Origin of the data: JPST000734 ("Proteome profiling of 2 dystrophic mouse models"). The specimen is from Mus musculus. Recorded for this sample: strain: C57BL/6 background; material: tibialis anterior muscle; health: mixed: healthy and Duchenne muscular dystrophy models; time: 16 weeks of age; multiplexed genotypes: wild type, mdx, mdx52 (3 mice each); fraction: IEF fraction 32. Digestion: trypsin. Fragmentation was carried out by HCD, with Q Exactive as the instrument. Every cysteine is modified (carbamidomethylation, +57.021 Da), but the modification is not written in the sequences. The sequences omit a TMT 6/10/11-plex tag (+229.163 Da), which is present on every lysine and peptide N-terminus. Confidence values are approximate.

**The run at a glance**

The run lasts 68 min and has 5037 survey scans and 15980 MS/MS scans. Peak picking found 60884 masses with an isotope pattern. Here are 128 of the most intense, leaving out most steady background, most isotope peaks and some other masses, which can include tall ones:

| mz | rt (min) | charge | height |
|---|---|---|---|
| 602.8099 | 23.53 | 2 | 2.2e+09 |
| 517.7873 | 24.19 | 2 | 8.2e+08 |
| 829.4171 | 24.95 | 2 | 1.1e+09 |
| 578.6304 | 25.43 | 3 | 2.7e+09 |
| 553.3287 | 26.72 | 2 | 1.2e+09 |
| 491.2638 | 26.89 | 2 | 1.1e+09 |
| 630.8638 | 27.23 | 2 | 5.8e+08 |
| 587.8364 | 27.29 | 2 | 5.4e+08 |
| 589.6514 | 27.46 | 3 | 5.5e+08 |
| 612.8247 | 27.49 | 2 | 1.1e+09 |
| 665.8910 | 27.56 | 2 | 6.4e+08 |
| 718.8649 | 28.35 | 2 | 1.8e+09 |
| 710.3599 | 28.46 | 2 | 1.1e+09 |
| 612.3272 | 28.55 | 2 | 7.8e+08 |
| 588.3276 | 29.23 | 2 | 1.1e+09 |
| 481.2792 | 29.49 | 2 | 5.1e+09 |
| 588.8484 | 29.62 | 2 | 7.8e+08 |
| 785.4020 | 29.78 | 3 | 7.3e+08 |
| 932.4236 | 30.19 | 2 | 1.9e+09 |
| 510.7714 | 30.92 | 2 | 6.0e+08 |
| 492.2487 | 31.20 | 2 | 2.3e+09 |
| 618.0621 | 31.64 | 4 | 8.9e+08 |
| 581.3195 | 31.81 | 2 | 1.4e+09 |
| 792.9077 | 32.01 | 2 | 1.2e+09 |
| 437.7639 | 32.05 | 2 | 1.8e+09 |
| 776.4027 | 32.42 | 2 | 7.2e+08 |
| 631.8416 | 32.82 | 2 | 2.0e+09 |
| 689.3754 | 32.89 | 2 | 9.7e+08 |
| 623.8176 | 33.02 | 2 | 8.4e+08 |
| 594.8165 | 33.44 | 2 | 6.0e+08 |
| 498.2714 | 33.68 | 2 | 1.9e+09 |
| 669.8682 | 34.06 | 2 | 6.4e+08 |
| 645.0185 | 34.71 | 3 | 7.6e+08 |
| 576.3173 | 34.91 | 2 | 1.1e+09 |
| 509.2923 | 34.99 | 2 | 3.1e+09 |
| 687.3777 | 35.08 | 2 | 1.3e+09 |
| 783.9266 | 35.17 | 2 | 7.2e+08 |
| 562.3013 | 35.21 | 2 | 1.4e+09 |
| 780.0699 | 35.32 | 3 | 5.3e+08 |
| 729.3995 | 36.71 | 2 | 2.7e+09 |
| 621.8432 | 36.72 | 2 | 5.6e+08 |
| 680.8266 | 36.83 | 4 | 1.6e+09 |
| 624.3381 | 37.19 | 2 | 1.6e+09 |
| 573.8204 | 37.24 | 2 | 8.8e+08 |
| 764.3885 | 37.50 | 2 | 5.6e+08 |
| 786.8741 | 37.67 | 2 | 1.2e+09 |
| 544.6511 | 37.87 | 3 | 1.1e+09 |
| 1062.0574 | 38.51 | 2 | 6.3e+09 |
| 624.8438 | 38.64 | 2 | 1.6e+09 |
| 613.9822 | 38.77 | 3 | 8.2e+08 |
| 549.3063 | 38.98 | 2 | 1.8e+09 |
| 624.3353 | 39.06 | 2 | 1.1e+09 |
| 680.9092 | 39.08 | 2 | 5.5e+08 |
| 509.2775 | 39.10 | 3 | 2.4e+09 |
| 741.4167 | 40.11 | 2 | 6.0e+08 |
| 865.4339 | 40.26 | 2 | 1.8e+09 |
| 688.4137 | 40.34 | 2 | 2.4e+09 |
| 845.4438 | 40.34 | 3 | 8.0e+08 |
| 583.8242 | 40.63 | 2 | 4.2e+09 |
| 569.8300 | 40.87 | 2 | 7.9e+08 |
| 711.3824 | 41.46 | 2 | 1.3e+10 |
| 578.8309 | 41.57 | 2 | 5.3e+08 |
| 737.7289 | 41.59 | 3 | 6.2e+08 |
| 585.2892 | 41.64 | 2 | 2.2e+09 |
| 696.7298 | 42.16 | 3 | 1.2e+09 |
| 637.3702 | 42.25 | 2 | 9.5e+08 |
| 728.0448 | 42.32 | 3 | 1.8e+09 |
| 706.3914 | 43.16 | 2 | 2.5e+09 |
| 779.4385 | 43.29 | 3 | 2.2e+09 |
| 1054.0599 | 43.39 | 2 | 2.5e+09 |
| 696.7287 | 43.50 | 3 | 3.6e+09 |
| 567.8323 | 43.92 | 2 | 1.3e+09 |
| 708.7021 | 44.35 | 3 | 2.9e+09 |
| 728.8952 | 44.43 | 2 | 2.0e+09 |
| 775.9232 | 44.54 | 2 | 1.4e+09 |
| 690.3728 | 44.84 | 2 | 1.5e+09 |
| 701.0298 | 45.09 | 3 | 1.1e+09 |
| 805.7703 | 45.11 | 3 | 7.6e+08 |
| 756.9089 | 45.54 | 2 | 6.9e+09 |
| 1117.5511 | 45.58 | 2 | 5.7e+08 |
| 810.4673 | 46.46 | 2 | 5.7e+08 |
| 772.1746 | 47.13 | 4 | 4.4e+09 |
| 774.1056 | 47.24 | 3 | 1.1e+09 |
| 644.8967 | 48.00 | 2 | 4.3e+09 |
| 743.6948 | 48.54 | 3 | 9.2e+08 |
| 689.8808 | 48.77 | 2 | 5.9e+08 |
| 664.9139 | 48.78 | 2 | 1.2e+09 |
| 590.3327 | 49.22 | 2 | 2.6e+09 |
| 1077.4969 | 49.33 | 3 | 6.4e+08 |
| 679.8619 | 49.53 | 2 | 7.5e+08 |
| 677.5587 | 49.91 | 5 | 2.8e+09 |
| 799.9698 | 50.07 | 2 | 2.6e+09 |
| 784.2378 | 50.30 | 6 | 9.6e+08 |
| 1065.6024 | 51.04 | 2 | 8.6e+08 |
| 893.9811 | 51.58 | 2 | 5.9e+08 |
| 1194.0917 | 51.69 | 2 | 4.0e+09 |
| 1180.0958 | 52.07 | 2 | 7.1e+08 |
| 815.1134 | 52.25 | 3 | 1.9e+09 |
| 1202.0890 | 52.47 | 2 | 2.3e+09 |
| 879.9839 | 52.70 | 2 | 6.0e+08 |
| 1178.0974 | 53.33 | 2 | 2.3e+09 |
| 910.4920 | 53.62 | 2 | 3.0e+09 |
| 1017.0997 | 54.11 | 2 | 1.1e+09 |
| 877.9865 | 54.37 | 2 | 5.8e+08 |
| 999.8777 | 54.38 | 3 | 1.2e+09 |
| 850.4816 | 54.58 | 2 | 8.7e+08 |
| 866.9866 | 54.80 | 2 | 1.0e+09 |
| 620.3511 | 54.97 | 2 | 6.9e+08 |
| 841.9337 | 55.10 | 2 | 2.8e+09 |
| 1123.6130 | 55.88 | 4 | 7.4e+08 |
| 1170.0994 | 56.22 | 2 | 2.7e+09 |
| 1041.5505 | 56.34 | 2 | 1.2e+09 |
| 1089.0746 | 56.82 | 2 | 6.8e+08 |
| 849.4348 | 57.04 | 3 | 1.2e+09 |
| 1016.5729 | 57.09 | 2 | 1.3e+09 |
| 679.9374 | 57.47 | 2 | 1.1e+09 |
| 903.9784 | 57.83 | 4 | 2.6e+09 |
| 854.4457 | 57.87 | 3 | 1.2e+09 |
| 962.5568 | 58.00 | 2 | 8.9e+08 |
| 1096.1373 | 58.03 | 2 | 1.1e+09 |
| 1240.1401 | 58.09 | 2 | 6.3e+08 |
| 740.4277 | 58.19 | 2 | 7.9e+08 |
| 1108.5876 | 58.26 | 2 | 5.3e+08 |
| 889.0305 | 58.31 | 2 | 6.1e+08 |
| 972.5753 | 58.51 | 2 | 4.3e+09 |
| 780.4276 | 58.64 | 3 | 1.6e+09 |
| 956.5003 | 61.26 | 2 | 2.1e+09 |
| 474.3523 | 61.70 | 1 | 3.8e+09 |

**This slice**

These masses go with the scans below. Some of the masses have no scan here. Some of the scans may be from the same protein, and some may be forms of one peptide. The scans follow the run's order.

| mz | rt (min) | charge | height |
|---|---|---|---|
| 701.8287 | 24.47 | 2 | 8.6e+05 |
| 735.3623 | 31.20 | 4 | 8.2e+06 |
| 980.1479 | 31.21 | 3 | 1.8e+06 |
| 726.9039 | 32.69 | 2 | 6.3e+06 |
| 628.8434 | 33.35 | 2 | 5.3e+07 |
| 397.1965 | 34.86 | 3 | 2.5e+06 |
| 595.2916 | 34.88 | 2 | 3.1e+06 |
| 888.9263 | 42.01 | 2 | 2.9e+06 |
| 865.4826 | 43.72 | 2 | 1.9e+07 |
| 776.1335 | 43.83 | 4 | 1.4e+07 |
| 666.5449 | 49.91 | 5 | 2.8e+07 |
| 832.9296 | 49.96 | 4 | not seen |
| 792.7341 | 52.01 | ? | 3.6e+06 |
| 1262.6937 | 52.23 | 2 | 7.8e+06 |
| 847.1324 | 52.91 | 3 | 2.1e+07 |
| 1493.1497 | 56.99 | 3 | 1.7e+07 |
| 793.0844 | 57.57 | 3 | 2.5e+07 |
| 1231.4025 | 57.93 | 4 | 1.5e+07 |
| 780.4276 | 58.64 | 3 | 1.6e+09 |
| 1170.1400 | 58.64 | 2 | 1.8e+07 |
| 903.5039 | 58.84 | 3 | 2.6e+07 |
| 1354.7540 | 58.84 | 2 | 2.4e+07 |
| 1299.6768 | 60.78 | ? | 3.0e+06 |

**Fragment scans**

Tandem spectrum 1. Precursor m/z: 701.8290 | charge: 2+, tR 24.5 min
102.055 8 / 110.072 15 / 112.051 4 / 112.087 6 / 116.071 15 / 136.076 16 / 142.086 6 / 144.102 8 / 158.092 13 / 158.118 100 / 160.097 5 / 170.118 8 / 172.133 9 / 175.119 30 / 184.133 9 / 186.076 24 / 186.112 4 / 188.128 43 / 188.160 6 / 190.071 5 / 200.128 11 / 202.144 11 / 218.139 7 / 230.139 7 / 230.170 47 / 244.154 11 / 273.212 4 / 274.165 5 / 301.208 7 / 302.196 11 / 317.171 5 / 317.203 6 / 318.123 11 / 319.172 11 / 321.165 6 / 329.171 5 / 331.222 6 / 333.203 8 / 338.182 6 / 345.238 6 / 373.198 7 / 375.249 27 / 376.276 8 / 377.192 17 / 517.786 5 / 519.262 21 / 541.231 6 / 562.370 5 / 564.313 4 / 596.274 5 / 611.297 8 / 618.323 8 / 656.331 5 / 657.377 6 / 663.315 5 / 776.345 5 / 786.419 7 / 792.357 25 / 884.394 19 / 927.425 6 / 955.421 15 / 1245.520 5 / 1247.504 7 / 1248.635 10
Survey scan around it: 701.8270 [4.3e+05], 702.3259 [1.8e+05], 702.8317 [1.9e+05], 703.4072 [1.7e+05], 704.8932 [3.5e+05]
Plausible peptides:
1. SSDSGEYICR: confident
Source protein: Titin (Ttn, A2ASS6)
What each peak is: 230.170 -> intact tag, 175.119 -> y(1), 792.357 -> b(6), 519.262 -> b(3), 884.394 -> y(7), 136.076 -> imm Y, 955.421 -> b(7), 158.092 -> y(1)-NH3, 318.123 -> y(2)-NH3, 611.297 -> y(4), 102.055 -> imm E, 317.203 -> b(1), 112.087 -> imm R-NH3, 927.425 -> a(7), 663.315 -> b(5)

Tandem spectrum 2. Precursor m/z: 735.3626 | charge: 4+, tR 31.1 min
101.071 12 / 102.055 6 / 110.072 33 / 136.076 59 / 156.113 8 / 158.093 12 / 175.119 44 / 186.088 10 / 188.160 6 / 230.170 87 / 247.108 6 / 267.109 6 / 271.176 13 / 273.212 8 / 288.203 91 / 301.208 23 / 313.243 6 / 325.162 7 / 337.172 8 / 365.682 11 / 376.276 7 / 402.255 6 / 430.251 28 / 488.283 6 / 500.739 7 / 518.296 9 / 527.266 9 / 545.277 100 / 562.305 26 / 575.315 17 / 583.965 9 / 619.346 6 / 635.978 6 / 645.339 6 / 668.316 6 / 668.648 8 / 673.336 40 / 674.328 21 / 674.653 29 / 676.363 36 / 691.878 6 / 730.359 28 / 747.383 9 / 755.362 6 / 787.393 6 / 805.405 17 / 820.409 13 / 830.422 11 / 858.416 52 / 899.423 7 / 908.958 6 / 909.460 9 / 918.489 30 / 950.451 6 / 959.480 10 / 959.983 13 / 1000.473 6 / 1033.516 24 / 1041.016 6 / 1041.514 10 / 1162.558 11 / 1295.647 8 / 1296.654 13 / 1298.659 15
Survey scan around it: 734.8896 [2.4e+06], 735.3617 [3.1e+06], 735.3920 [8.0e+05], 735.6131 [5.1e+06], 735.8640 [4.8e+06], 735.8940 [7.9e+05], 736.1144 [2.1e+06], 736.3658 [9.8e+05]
Plausible peptides:
1. AEDQGQYTCKHEDLETSAELR: confident
Source protein: Titin (Ttn, A2ASS6)
What each peak is: 545.277 -> b(3), 288.203 -> y(2), 230.170 -> intact tag, 136.076 -> imm Y, 858.416 -> b(6), 175.119 -> y(1), 673.336 -> b(4), 676.363 -> y(6), 110.072 -> imm H, 918.489 -> y(8), 730.359 -> b(5), 430.251 -> b(2), 1033.516 -> y(9), 301.208 -> b(1), 575.315 -> y(5), 805.405 -> y(7), 959.983 -> y(14)++ isotope, 820.409 -> b(10)++, 271.176 -> y(2)-NH3, 158.093 -> y(1)-NH3, 101.071 -> imm Q, 830.422 -> a(6), 1162.558 -> y(10), 959.480 -> y(14)++, 1041.514 -> y(15)++ isotope, 186.088 -> int. QG, 527.266 -> b(3)-H2O, 909.460 -> y(13)++ isotope, 518.296 -> int. CK, 273.212 -> a(1), 1041.016 -> y(15)++, 102.055 -> imm E, 908.958 -> y(13)++, 488.283 -> y(4), 635.978 -> b(12)+++, 645.339 -> a(4), 619.346 -> int. TCK, 267.109 -> int. HE, 402.255 -> a(2), 787.393 -> y(7)-H2O

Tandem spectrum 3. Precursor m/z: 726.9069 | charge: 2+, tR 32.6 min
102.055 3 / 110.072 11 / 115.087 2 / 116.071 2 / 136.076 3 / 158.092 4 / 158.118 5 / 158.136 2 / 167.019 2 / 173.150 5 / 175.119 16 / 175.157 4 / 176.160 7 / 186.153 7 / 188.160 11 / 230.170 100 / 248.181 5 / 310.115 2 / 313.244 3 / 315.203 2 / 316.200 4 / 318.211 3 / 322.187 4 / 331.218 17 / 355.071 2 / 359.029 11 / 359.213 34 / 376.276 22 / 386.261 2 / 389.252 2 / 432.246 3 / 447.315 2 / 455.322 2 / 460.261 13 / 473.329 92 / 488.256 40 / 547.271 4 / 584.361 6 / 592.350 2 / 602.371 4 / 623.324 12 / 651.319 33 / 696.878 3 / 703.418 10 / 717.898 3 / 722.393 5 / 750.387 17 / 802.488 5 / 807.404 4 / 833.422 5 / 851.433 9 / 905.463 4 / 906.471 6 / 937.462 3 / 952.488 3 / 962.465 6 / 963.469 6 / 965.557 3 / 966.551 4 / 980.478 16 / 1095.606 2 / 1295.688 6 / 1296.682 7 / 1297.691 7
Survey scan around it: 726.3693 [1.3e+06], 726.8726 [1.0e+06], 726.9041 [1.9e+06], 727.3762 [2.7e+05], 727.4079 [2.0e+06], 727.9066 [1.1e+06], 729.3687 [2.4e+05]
Plausible peptides:
1. EEYVTEPK: confident
Source protein: Titin (Ttn, A2ASS6)
What each peak is: 230.170 -> intact tag, 473.329 -> y(2), 488.256 -> b(2), 359.213 -> b(1), 651.319 -> b(3), 376.276 -> y(1), 750.387 -> b(4), 331.218 -> a(1), 980.478 -> b(6), 460.261 -> a(2), 623.324 -> a(3), 703.418 -> y(4), 851.433 -> b(5), 963.469 -> b(6)-H2O isotope, 584.361 -> y(3)-H2O, 962.465 -> b(6)-H2O, 833.422 -> b(5)-H2O, 722.393 -> a(4), 802.488 -> y(5), 602.371 -> y(3), 952.488 -> a(6), 136.076 -> imm Y, 965.557 -> y(6), 102.055 -> imm E, 717.898 -> p-H2O++, 455.322 -> y(2)-H2O

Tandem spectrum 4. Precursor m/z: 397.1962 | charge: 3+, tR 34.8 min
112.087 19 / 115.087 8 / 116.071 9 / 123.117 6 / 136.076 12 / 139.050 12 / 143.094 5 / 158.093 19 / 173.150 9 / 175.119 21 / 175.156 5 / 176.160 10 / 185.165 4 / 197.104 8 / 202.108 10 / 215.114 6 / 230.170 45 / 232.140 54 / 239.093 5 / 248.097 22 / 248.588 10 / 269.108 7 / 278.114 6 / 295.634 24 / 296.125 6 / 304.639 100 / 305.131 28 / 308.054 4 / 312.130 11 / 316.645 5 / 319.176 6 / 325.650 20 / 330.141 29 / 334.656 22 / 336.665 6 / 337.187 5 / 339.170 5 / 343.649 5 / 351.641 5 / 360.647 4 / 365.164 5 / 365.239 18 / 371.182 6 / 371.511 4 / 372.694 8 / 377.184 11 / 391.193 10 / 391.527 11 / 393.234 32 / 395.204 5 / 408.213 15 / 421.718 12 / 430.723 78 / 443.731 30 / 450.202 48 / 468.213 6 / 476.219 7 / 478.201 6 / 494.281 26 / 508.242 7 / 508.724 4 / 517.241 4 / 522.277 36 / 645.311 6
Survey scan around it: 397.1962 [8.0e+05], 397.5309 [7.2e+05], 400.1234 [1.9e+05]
Plausible peptides:
1. YEIVADGR + a calcium ion in place of two protons (+37.947 Da) (site open): probable
Source protein: Titin (Ttn, A2ASS6)
What each peak is: 232.140 -> y(2), 230.170 -> intact tag, 522.277 -> b(2), 393.234 -> b(1), 494.281 -> a(2), 334.656 -> y(6)++, 175.119 -> y(1), 325.650 -> y(6)-H2O++, 158.093 -> y(1)-NH3, 112.087 -> imm R-NH3, 365.239 -> a(1), 136.076 -> imm Y, 391.527 -> p-H2O+++ isotope, 391.193 -> p-H2O+++, 269.108 -> y(5)-H2O++, 215.114 -> y(2)-NH3, 278.114 -> y(5)++

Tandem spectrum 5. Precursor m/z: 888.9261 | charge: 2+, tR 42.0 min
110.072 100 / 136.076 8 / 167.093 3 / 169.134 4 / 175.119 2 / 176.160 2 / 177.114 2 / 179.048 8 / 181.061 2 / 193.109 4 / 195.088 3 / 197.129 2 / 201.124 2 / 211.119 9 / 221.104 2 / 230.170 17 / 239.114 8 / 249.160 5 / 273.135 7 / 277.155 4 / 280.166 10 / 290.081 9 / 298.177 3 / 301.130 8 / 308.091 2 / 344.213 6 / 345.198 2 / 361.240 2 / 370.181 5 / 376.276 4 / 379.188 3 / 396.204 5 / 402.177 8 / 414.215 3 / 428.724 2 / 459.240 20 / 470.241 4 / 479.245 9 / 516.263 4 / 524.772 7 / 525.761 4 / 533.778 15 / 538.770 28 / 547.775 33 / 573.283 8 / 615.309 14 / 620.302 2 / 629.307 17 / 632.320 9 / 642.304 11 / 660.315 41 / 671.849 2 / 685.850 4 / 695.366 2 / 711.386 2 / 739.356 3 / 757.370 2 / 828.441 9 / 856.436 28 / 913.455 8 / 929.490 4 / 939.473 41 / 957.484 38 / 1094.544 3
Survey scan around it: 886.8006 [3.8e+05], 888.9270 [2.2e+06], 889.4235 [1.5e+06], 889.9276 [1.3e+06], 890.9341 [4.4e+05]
Plausible peptides:
1. NDGGSPVTHYIVEC: confident
Source protein: Titin (Ttn, A2ASS6)
What each peak is: 110.072 -> imm H, 660.315 -> b(5), 939.473 -> b(8)-H2O, 957.484 -> b(8), 547.775 -> b(9)++, 856.436 -> b(7), 538.770 -> b(9)-H2O++, 459.240 -> b(2), 629.307 -> b(10)++, 230.170 -> intact tag, 642.304 -> b(5)-H2O, 280.166 -> int. PVT-H2O, 290.081 -> y(2)-H2O, 632.320 -> a(5), 211.119 -> int. TH-CO, 828.441 -> a(7), 239.114 -> int. TH, 573.283 -> b(4), 136.076 -> imm Y, 402.177 -> int. THY, 179.048 -> y(1), 301.130 -> int. HY, 273.135 -> int. HY-CO, 344.213 -> b(1), 249.160 -> int. YI-CO, 169.134 -> int. PV-CO, 929.490 -> a(8), 685.850 -> b(11)++, 277.155 -> int. YI, 516.263 -> b(3), 739.356 -> b(6)-H2O, 298.177 -> int. PVT, 1094.544 -> b(9), 414.215 -> int. HYI, 757.370 -> b(6), 201.124 -> int. VT, 620.302 -> b(10)-H2O++, 711.386 -> int. PVTHYI, 308.091 -> y(2), 197.129 -> int. PV, 221.104 -> int. TH-H2O

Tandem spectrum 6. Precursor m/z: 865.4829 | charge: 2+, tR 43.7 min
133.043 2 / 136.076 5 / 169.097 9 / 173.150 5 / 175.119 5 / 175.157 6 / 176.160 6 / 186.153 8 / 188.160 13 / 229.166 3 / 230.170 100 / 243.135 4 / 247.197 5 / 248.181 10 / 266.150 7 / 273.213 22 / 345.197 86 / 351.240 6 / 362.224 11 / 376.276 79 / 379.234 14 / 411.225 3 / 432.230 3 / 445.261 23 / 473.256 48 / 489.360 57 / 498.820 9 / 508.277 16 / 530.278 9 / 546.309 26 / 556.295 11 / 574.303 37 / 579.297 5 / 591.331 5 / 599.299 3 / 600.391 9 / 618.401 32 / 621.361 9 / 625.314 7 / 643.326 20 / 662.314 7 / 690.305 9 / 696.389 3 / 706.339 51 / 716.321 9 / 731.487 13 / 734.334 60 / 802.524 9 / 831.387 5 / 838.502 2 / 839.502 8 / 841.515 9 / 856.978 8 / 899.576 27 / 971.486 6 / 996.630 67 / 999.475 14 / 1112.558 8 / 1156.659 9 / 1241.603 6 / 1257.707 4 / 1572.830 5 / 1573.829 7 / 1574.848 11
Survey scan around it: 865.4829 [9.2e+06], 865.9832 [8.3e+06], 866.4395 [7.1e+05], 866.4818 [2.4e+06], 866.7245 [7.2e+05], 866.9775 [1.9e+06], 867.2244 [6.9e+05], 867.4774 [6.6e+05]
Plausible peptides:
1. DQTCPPAIELK: confident
Source protein: Titin (Ttn, A2ASS6)
What each peak is: 230.170 -> intact tag, 345.197 -> b(1), 376.276 -> y(1), 996.630 -> y(7), 734.334 -> b(4), 489.360 -> y(2), 706.339 -> a(4), 473.256 -> b(2), 574.303 -> b(3), 618.401 -> y(3), 899.576 -> y(6), 546.309 -> a(3), 445.261 -> a(2), 508.277 -> int. PPAIE, 379.234 -> int. PPAI, 999.475 -> b(7), 731.487 -> y(4), 556.295 -> b(3)-H2O, 169.097 -> int. PA, 802.524 -> y(5), 600.391 -> y(3)-H2O, 498.820 -> y(7)++, 621.361 -> int. PPAIEL, 716.321 -> b(4)-H2O, 1156.659 -> y(8), 1112.558 -> b(8), 266.150 -> int. PPA, 1241.603 -> b(9), 971.486 -> a(7), 831.387 -> b(5), 1257.707 -> y(9), 243.135 -> int. IE, 411.225 -> int. PAIE, 133.043 -> imm C(cam)

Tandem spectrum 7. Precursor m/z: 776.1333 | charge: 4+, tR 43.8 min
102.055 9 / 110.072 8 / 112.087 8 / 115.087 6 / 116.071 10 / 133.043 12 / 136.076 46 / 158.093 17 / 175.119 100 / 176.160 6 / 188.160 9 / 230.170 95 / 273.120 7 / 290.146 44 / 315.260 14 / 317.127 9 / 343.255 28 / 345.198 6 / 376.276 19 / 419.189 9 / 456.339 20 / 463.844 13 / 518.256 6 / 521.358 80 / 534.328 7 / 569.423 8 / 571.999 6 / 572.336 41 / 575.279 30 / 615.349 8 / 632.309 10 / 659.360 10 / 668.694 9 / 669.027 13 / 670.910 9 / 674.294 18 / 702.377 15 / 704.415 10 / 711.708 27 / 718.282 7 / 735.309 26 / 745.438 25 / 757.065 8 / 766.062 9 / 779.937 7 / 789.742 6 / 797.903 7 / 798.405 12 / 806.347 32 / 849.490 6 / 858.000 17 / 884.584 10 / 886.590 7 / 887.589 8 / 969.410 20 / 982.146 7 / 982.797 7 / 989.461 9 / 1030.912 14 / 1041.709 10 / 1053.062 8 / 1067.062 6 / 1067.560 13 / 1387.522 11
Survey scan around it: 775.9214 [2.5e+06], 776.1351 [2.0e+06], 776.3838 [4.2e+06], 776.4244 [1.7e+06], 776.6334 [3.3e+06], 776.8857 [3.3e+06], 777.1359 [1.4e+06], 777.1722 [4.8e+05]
Plausible peptides:
1. LIIKDCRLEDECEYACGVEDR: confident
Source protein: Titin (Ttn, A2ASS6)
What each peak is: 175.119 -> y(1), 230.170 -> intact tag, 521.358 -> b(5)++, 136.076 -> imm Y, 290.146 -> y(2), 572.336 -> b(10)+++, 806.347 -> y(7), 575.279 -> y(5), 343.255 -> b(1), 711.708 -> b(13)+++, 735.309 -> y(6), 969.410 -> y(8), 456.339 -> b(2), 158.093 -> y(1)-NH3, 858.000 -> b(10)++, 315.260 -> a(1), 1030.912 -> y(16)++, 463.844 -> b(4)++, 1067.560 -> b(13)++ isotope, 669.027 -> b(12)+++ isotope, 133.043 -> imm C(cam), 1387.522 -> y(11), 1041.709 -> b(5), 766.062 -> b(14)+++, 102.055 -> imm E, 668.694 -> b(12)+++, 419.189 -> y(3), 670.910 -> b(7)-NH3++, 317.127 -> int. CGV, 569.423 -> b(3), 112.087 -> imm R-NH3, 615.349 -> b(11)+++, 718.282 -> y(6)-NH3, 273.120 -> y(2)-NH3, 1067.062 -> b(13)++, 789.742 -> b(15)+++, 849.490 -> b(10)-NH3++, 518.256 -> y(4)

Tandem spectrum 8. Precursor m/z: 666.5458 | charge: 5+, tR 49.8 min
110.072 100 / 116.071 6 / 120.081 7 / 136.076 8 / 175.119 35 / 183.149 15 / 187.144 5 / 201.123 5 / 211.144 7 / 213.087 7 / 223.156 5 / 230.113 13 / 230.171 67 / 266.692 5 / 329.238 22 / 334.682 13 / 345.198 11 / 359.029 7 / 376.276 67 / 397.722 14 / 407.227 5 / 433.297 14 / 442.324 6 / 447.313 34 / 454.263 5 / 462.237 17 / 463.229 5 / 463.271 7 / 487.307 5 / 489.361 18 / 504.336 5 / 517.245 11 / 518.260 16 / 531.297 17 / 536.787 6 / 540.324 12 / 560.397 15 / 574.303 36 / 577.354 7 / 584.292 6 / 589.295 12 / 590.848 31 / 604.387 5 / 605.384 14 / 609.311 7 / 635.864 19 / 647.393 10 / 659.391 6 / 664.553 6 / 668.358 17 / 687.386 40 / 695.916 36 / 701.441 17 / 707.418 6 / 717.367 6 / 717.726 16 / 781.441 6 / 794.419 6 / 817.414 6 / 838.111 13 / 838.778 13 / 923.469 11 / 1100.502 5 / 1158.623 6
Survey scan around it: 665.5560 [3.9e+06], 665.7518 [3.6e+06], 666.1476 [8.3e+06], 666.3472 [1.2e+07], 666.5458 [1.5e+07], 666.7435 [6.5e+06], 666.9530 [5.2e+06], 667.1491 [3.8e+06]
Plausible peptides:
1. DSVHLTWEPPDDDGGSPLTGYVVEKR with an M+1 precursor: probable
Source protein: Titin (Ttn, A2ASS6)
What each peak is: 110.072 -> imm H, 230.171 -> intact tag, 695.916 -> y(10)++, 175.119 -> y(1), 590.848 -> y(8)++, 531.297 -> b(3), 668.358 -> b(4), 334.682 -> b(4)++, 540.324 -> y(7)++, 345.198 -> b(1), 647.393 -> y(9)++, 136.076 -> imm Y, 781.441 -> b(5), 266.692 -> y(2)++

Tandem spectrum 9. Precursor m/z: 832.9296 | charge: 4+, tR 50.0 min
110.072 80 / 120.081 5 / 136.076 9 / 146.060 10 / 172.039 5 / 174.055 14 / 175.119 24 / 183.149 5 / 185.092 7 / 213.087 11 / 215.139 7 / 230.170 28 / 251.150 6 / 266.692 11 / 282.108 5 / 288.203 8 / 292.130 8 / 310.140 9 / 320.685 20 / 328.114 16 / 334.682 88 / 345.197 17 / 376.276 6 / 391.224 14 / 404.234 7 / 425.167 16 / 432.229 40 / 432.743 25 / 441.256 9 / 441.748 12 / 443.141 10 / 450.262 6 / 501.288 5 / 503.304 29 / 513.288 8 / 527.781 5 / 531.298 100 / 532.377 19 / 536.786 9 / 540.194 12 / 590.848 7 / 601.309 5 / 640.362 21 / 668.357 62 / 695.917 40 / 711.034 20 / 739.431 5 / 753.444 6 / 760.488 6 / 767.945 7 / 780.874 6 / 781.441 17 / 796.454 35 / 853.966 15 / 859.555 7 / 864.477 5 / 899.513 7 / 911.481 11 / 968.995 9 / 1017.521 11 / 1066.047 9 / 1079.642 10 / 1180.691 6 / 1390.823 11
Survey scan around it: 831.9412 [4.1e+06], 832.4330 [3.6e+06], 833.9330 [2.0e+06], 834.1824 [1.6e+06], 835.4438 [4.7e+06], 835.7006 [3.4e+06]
Plausible peptides:
1. DSVHLTWEPPDDDGGSPLTGYVVEKR with an M+1 precursor: confident
Source protein: Titin (Ttn, A2ASS6)
What each peak is: 531.298 -> b(3), 334.682 -> b(4)++, 110.072 -> imm H, 668.357 -> b(4), 432.229 -> b(2), 695.917 -> y(10)++, 796.454 -> y(13)++, 503.304 -> a(3), 230.170 -> intact tag, 432.743 -> b(6)-H2O++, 175.119 -> y(1), 640.362 -> a(4), 711.034 -> y(18)+++, 532.377 -> y(2), 345.197 -> b(1), 781.441 -> b(5), 328.114 -> int. PDD, 425.167 -> int. PPDD, 853.966 -> y(14)++, 391.224 -> b(5)++, 540.194 -> int. PPDDD, 441.748 -> b(6)++, 911.481 -> y(15)++, 266.692 -> y(2)++, 1017.521 -> y(17)++, 1390.823 -> y(10), 213.087 -> int. PD, 443.141 -> int. PDDD, 1079.642 -> y(7), 968.995 -> y(16)++, 136.076 -> imm Y, 1066.047 -> y(18)++, 310.140 -> int. PPD, 513.288 -> b(3)-H2O, 590.848 -> y(8)++, 215.139 -> int. LT, 404.234 -> a(2), 185.092 -> int. SP, 767.945 -> y(12)++, 859.555 -> y(5), 251.150 -> int. HL, 753.444 -> a(5), 760.488 -> y(4), 1180.691 -> y(8), 864.477 -> b(6)-H2O, 739.431 -> y(11)++

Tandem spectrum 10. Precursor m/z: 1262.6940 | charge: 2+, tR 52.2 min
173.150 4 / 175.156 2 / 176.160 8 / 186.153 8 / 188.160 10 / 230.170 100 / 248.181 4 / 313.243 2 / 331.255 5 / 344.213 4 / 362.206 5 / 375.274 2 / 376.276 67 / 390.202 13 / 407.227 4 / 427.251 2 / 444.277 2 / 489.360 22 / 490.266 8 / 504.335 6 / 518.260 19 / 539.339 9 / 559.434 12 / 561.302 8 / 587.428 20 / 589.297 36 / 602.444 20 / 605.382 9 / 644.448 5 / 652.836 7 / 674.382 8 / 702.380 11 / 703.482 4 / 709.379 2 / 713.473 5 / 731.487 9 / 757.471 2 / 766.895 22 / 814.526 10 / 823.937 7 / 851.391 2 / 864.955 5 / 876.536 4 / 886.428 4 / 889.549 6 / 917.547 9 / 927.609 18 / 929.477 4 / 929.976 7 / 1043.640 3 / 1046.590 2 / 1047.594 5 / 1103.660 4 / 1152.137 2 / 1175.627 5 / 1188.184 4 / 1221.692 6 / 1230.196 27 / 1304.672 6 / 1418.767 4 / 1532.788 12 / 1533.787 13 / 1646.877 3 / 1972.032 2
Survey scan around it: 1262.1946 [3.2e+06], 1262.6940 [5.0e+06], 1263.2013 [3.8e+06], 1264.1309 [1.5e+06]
Plausible peptides:
1. KGSGEEEEIDIM[+15.9949]ELLK with an M+1 precursor: confident
Source protein: Titin (Ttn, A2ASS6)
What each peak is: 230.170 -> intact tag, 376.276 -> y(1), 1230.196 -> p-CH4SO++, 489.360 -> y(2), 766.895 -> b(10)++, 587.428 -> b(1), 602.444 -> y(3), 927.609 -> y(6)-CH4SO, 1533.787 -> b(10) isotope, 1532.788 -> b(10), 559.434 -> a(1), 814.526 -> y(5)-CH4SO, 917.547 -> b(5), 731.487 -> b(3), 652.836 -> b(8)++, 1304.672 -> b(8), 889.549 -> a(5), 713.473 -> b(3)-H2O, 644.448 -> b(2), 1047.594 -> b(6) isotope, 1175.627 -> b(7), 703.482 -> a(3), 1046.590 -> b(6), 709.379 -> b(9)++

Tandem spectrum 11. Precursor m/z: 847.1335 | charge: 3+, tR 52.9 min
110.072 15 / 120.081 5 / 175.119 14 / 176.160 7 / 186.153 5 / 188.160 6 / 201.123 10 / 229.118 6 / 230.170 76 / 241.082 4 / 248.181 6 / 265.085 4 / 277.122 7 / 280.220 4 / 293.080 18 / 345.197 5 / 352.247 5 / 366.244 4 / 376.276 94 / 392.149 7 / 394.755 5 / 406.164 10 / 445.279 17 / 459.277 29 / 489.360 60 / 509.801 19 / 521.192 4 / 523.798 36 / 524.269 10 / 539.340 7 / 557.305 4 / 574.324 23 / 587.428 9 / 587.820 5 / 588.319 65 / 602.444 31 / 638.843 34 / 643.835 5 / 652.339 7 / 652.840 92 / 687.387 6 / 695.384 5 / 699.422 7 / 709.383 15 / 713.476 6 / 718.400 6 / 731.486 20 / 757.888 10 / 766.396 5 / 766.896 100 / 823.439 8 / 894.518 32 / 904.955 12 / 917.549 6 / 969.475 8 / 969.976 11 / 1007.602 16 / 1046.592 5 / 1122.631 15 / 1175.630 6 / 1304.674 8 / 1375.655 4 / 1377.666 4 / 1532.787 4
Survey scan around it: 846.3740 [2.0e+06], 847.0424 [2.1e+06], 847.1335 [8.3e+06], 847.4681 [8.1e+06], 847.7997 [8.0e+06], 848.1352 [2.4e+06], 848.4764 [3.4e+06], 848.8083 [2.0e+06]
Plausible peptides:
1. KGSGEEEEIDIM[+31.9898]ELLK: probable
Source protein: Titin (Ttn, A2ASS6)
What each peak is: 766.896 -> b(10)++, 376.276 -> y(1), 652.840 -> b(8)++, 230.170 -> intact tag, 588.319 -> b(7)++, 489.360 -> y(2), 523.798 -> b(6)++, 894.518 -> y(5), 602.444 -> y(3), 459.277 -> b(5)++, 731.486 -> b(3), 293.080 -> int. M[+31.9898]E, 1007.602 -> y(6), 709.383 -> b(9)++, 1122.631 -> y(7), 904.955 -> b(12)++, 969.976 -> b(13)++ isotope, 757.888 -> b(10)-H2O++, 201.123 -> int. ID-CO, 406.164 -> int. IM[+31.9898]E, 587.428 -> b(1), 823.439 -> b(11)++, 969.475 -> b(13)++, 1304.674 -> b(8), 277.122 -> int. IM[+31.9898], 392.149 -> int. DIM[+31.9898], 229.118 -> int. ID, 1175.630 -> b(7), 713.476 -> b(3)-H2O, 917.549 -> b(5), 1046.592 -> b(6), 394.755 -> b(4)++, 643.835 -> b(8)-H2O++, 265.085 -> int. M[+31.9898]E-CO, 1532.787 -> b(10), 521.192 -> int. DIM[+31.9898]E, 366.244 -> b(3)++

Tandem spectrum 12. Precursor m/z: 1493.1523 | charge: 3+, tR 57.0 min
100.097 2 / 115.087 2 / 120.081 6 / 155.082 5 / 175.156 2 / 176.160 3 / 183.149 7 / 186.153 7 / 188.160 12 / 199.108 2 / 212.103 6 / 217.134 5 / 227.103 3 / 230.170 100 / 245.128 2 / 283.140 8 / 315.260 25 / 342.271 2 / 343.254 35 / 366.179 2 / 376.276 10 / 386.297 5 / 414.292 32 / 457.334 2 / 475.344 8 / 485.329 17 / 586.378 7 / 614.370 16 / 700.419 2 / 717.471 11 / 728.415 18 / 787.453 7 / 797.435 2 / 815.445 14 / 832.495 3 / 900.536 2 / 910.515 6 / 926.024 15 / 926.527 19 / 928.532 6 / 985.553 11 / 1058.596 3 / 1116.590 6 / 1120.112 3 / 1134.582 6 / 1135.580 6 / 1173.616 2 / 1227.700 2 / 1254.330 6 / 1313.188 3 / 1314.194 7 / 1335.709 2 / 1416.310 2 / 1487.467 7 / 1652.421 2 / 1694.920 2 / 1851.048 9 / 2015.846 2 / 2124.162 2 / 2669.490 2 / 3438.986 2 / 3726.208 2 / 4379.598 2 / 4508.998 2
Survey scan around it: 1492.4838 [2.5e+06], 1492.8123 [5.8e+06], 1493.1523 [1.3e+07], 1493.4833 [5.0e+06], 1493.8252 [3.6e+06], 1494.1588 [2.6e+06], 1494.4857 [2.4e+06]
Plausible peptides:
1. IAAENSIGMGPFVETPNALVIRDPITVPERPEDLEVK with an M+2 precursor: probable
Source protein: Titin (Ttn, A2ASS6)
What each peak is: 230.170 -> intact tag, 343.254 -> b(1), 414.292 -> b(2), 315.260 -> a(1), 926.527 -> y(14)++ isotope, 728.415 -> b(5), 485.329 -> b(3), 614.370 -> b(4), 926.024 -> y(14)++, 815.445 -> b(6), 985.553 -> b(8), 717.471 -> y(4), 376.276 -> y(1), 1851.048 -> y(14), 283.140 -> int. PNA, 475.344 -> y(2), 586.378 -> y(3)-H2O, 787.453 -> a(6), 928.532 -> b(7), 120.081 -> imm F, 910.515 -> b(7)-H2O, 212.103 -> int. PN, 1116.590 -> b(9), 217.134 -> int. PF-CO, 386.297 -> a(2), 155.082 -> int. GP, 1058.596 -> y(7), 832.495 -> y(5), 1313.188 -> b(23)++, 227.103 -> int. PE, 1173.616 -> b(10), 457.334 -> a(3), 797.435 -> b(6)-H2O, 199.108 -> int. TP, 700.419 -> a(5), 900.536 -> a(7), 245.128 -> int. PF

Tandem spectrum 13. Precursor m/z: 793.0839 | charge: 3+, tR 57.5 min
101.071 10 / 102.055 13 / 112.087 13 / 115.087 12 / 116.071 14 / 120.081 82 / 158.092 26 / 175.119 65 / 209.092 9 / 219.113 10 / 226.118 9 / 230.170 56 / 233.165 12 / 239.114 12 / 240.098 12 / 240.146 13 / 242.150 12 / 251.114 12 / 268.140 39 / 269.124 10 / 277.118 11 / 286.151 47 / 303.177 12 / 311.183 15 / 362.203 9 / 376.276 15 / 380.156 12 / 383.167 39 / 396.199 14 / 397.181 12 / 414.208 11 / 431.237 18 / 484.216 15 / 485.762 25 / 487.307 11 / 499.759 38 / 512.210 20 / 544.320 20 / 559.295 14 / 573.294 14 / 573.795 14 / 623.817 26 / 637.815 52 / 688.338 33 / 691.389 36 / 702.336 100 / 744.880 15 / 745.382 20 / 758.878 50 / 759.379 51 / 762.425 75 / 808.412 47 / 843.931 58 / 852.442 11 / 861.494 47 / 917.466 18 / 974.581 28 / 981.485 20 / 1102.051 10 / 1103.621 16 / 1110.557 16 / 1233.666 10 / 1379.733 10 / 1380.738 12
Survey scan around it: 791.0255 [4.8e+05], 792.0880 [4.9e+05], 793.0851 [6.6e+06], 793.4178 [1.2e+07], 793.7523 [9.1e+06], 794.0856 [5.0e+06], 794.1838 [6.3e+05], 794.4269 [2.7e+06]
Plausible peptides:
1. DEKEFEELVAFIQQR, carrying a potassium ion in place of a proton (+37.956 Da) at an undetermined site: probable
Source protein: Titin (Ttn, A2ASS6)
What each peak is: 702.336 -> b(7)++, 120.081 -> imm F, 762.425 -> y(6), 175.119 -> y(1), 843.931 -> b(10)++, 230.170 -> intact tag, 637.815 -> b(6)++, 759.379 -> b(8)++ isotope, 758.878 -> b(8)++, 861.494 -> y(7), 808.412 -> b(9)++, 286.151 -> y(2)-NH3, 499.759 -> b(4)++, 691.389 -> y(5), 974.581 -> y(8), 158.092 -> y(1)-NH3, 981.485 -> b(4)-NH3, 544.320 -> y(4), 917.466 -> b(11)++, 431.237 -> y(3), 1103.621 -> y(9), 573.795 -> b(5)++ isotope, 573.294 -> b(5)++, 112.087 -> imm R-NH3, 102.055 -> imm E, 303.177 -> y(2), 242.150 -> int. IQ, 1380.738 -> y(11) isotope, 277.118 -> int. EF, 852.442 -> b(3)-NH3, 487.307 -> int. EK, 414.208 -> y(3)-NH3, 1379.733 -> y(11), 219.113 -> int. AF, 101.071 -> imm Q, 1102.051 -> b(14)++

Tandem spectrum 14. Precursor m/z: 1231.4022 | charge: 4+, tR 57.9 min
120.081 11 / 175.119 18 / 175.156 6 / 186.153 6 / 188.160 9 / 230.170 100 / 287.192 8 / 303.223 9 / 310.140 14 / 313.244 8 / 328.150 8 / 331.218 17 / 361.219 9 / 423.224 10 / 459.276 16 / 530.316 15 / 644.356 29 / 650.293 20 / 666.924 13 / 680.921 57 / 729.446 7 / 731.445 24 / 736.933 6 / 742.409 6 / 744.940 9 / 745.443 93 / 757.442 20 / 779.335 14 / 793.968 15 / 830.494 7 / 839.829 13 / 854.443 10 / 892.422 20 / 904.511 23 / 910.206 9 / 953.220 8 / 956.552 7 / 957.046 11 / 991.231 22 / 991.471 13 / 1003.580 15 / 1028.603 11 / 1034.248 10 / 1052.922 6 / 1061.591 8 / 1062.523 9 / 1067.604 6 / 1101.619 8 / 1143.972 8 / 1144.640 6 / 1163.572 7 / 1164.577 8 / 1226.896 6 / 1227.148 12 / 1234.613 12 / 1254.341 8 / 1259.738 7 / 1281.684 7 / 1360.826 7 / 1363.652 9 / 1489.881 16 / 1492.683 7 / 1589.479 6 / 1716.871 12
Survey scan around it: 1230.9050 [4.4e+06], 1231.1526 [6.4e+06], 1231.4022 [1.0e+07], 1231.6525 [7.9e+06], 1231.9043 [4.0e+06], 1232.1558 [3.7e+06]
Plausible peptides:
1. TQANLFVKEPPVEFTKPLEDQTVEEEATAVLECEVSR with an M+2 precursor: probable
Source protein: Titin (Ttn, A2ASS6)
What each peak is: 230.170 -> intact tag, 745.443 -> b(9)++, 680.921 -> b(8)++, 644.356 -> b(4), 904.511 -> b(6), 991.231 -> b(20)+++, 757.442 -> b(5), 650.293 -> y(5), 892.422 -> y(7), 175.119 -> y(1), 331.218 -> b(1), 459.276 -> b(2), 1489.881 -> b(9), 793.968 -> b(10)++, 530.316 -> b(3), 1003.580 -> b(7), 779.335 -> y(6), 839.829 -> b(16)+++, 1234.613 -> y(11), 120.081 -> imm F, 957.046 -> b(13)++ isotope, 423.224 -> int. EPPV, 303.223 -> a(1), 1363.652 -> y(12), 361.219 -> y(3), 1062.523 -> y(9), 1164.577 -> y(10) isotope, 729.446 -> a(5), 1163.572 -> y(10), 956.552 -> b(13)++, 1360.826 -> b(8), 1492.683 -> y(13), 736.933 -> b(9)-NH3++, 1067.604 -> b(22)+++

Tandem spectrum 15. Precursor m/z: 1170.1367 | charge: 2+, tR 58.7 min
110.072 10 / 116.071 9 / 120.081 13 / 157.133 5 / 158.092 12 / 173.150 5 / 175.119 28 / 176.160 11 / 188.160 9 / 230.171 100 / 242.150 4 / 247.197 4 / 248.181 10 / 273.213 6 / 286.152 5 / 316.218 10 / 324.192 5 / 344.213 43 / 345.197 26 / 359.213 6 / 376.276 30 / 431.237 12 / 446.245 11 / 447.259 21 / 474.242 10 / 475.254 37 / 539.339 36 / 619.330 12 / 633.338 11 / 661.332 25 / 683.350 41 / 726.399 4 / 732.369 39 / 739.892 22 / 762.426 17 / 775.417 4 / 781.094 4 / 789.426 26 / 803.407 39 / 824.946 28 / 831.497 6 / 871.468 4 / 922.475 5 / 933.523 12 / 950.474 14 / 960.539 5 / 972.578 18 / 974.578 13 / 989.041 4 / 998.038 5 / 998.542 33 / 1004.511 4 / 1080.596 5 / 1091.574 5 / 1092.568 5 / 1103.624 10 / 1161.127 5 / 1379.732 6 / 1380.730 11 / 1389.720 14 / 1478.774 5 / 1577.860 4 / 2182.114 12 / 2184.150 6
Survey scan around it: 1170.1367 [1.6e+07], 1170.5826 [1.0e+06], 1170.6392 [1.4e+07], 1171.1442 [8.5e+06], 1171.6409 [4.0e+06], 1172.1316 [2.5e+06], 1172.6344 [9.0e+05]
Relative to scan 13, the neutral mass is about 37.97 Da lighter. The peaks in common include that scan's y(1), y(3), y(6), y(8), y(9) and y(11). Shifted by that mass, divided by the ion's charge: that scan's b(7)++ to 683.350, b(8)++ to 739.892, b(9)++ to 789.426, b(10)++ to 824.946.
Plausible peptides:
1. DEKEFEELVAFIQQR: confident
Source protein: Titin (Ttn, A2ASS6)
What each peak is: 230.171 -> intact tag, 683.350 -> b(7)++, 175.119 -> y(1), 824.946 -> b(10)++, 345.197 -> b(1), 789.426 -> b(9)++, 739.892 -> b(8)++, 762.426 -> y(6), 120.081 -> imm F, 974.578 -> y(8), 431.237 -> y(3), 158.092 -> y(1)-NH3, 933.523 -> y(13)++, 446.245 -> a(2), 1103.624 -> y(9), 474.242 -> b(2), 1379.732 -> y(11), 831.497 -> b(3), 998.038 -> y(14)++, 1161.127 -> p-H2O++, 960.539 -> b(4), 1478.774 -> b(8), 286.152 -> y(2)-NH3, 1577.860 -> b(9), 989.041 -> y(14)-H2O++

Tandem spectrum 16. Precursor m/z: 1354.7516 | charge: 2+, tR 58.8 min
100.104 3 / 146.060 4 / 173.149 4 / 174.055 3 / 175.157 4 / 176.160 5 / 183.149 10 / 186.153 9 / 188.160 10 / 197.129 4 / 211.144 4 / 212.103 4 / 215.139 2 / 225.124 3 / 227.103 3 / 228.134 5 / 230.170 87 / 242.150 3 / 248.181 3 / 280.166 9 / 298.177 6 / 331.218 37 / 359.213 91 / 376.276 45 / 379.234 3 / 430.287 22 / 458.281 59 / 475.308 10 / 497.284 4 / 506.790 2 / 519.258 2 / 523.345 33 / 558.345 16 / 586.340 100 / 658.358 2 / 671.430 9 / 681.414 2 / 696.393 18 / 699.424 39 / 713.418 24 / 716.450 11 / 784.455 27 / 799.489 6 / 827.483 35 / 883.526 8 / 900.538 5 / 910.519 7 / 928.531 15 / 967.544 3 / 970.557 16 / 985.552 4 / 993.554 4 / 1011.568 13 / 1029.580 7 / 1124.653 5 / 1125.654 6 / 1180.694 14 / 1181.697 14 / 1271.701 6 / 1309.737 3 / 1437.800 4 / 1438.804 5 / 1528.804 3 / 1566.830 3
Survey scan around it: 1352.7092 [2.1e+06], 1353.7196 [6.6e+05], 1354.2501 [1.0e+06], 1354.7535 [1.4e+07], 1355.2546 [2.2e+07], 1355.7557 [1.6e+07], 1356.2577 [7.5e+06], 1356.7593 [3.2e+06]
Plausible peptides:
1. EVQLQTTIEGAEPISVAW[+3.9949]FK: probable
Source protein: Titin (Ttn, A2ASS6)
What each peak is: 586.340 -> b(3), 359.213 -> b(1), 230.170 -> intact tag, 458.281 -> b(2), 376.276 -> y(1), 699.424 -> b(4), 331.218 -> a(1), 827.483 -> b(5), 523.345 -> y(2), 784.455 -> y(4), 713.418 -> y(3), 430.287 -> a(2), 696.393 -> y(3)-NH3, 558.345 -> a(3), 970.557 -> y(6), 928.531 -> b(6), 1181.697 -> y(8) isotope, 1180.694 -> y(8), 1011.568 -> b(7)-H2O, 183.149 -> int. PI-CO, 671.430 -> a(4), 280.166 -> int. PIS-H2O, 883.526 -> y(5), 1029.580 -> b(7), 910.519 -> b(6)-H2O, 799.489 -> a(5), 298.177 -> int. PIS, 1125.654 -> b(8)-H2O isotope, 1271.701 -> b(9), 1124.653 -> b(8)-H2O, 1438.804 -> y(11) isotope, 900.538 -> a(6), 228.134 -> int. VQ, 1437.800 -> y(11), 197.129 -> int. TI-H2O, 211.144 -> int. PI, 1528.804 -> b(12), 242.150 -> int. QL, 227.103 -> int. EP, 1566.830 -> y(12), 1309.737 -> y(9), 215.139 -> int. TI, 658.358 -> int. PISVAW[+3.9949], 681.414 -> b(4)-H2O

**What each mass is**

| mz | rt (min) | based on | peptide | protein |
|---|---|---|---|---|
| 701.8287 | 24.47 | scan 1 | SSDSGEYICR | Ttn |
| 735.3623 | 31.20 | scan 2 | AEDQGQYTCKHEDLETSAELR | Ttn |
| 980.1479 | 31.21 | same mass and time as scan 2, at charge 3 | AEDQGQYTCKHEDLETSAELR | Ttn |
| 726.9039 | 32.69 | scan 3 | EEYVTEPK | Ttn |
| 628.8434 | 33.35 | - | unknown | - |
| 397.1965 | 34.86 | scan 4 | YEIVADGR and a calcium ion in place of two protons (+37.947 Da), position not fixed by the fragments | Ttn |
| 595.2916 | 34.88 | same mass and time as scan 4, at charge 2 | YEIVADGR and a calcium ion in place of two protons (+37.947 Da), position not fixed by the fragments | Ttn |
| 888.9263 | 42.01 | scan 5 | NDGGSPVTHYIVEC | Ttn |
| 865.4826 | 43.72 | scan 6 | DQTCPPAIELK | Ttn |
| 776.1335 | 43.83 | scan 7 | LIIKDCRLEDECEYACGVEDR | Ttn |
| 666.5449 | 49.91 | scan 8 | DSVHLTWEPPDDDGGSPLTGYVVEKR with an M+1 precursor | Ttn |
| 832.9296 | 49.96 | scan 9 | DSVHLTWEPPDDDGGSPLTGYVVEKR with an M+1 precursor | Ttn |
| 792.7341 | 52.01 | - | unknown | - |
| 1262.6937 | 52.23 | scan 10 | KGSGEEEEIDIM[+15.9949]ELLK with an M+1 precursor | Ttn |
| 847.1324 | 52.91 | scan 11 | KGSGEEEEIDIM[+31.9898]ELLK | Ttn |
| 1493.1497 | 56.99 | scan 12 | IAAENSIGMGPFVETPNALVIRDPITVPERPEDLEVK with an M+2 precursor | Ttn |
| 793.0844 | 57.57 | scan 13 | DEKEFEELVAFIQQR + a potassium ion in place of a proton (+37.956 Da) (site open) | Ttn |
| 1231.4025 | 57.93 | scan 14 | TQANLFVKEPPVEFTKPLEDQTVEEEATAVLECEVSR with an M+2 precursor | Ttn |
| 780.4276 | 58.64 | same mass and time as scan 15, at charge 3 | DEKEFEELVAFIQQR | Ttn |
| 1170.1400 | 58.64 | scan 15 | DEKEFEELVAFIQQR | Ttn |
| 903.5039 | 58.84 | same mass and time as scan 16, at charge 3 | EVQLQTTIEGAEPISVAW[+3.9949]FK | Ttn |
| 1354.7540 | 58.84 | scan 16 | EVQLQTTIEGAEPISVAW[+3.9949]FK | Ttn |
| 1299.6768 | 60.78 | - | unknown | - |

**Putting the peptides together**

- Scans 1, 2, 3, 4, 5, 6, 7, 8, 9, 10, 11, 12, 13, 14, 15 and 16: 13 peptides of Titin (Ttn, A2ASS6). These scans cover residues 8396-8415, 8913-8922, 9457-9472, 9523-9537, 9696-9716, 10657-10664, 14063-14099, 14119-14126, 14668-14688, 15291-15316, 17826-17839, 17902-17912 and 18479-18515 of its 35213 residues.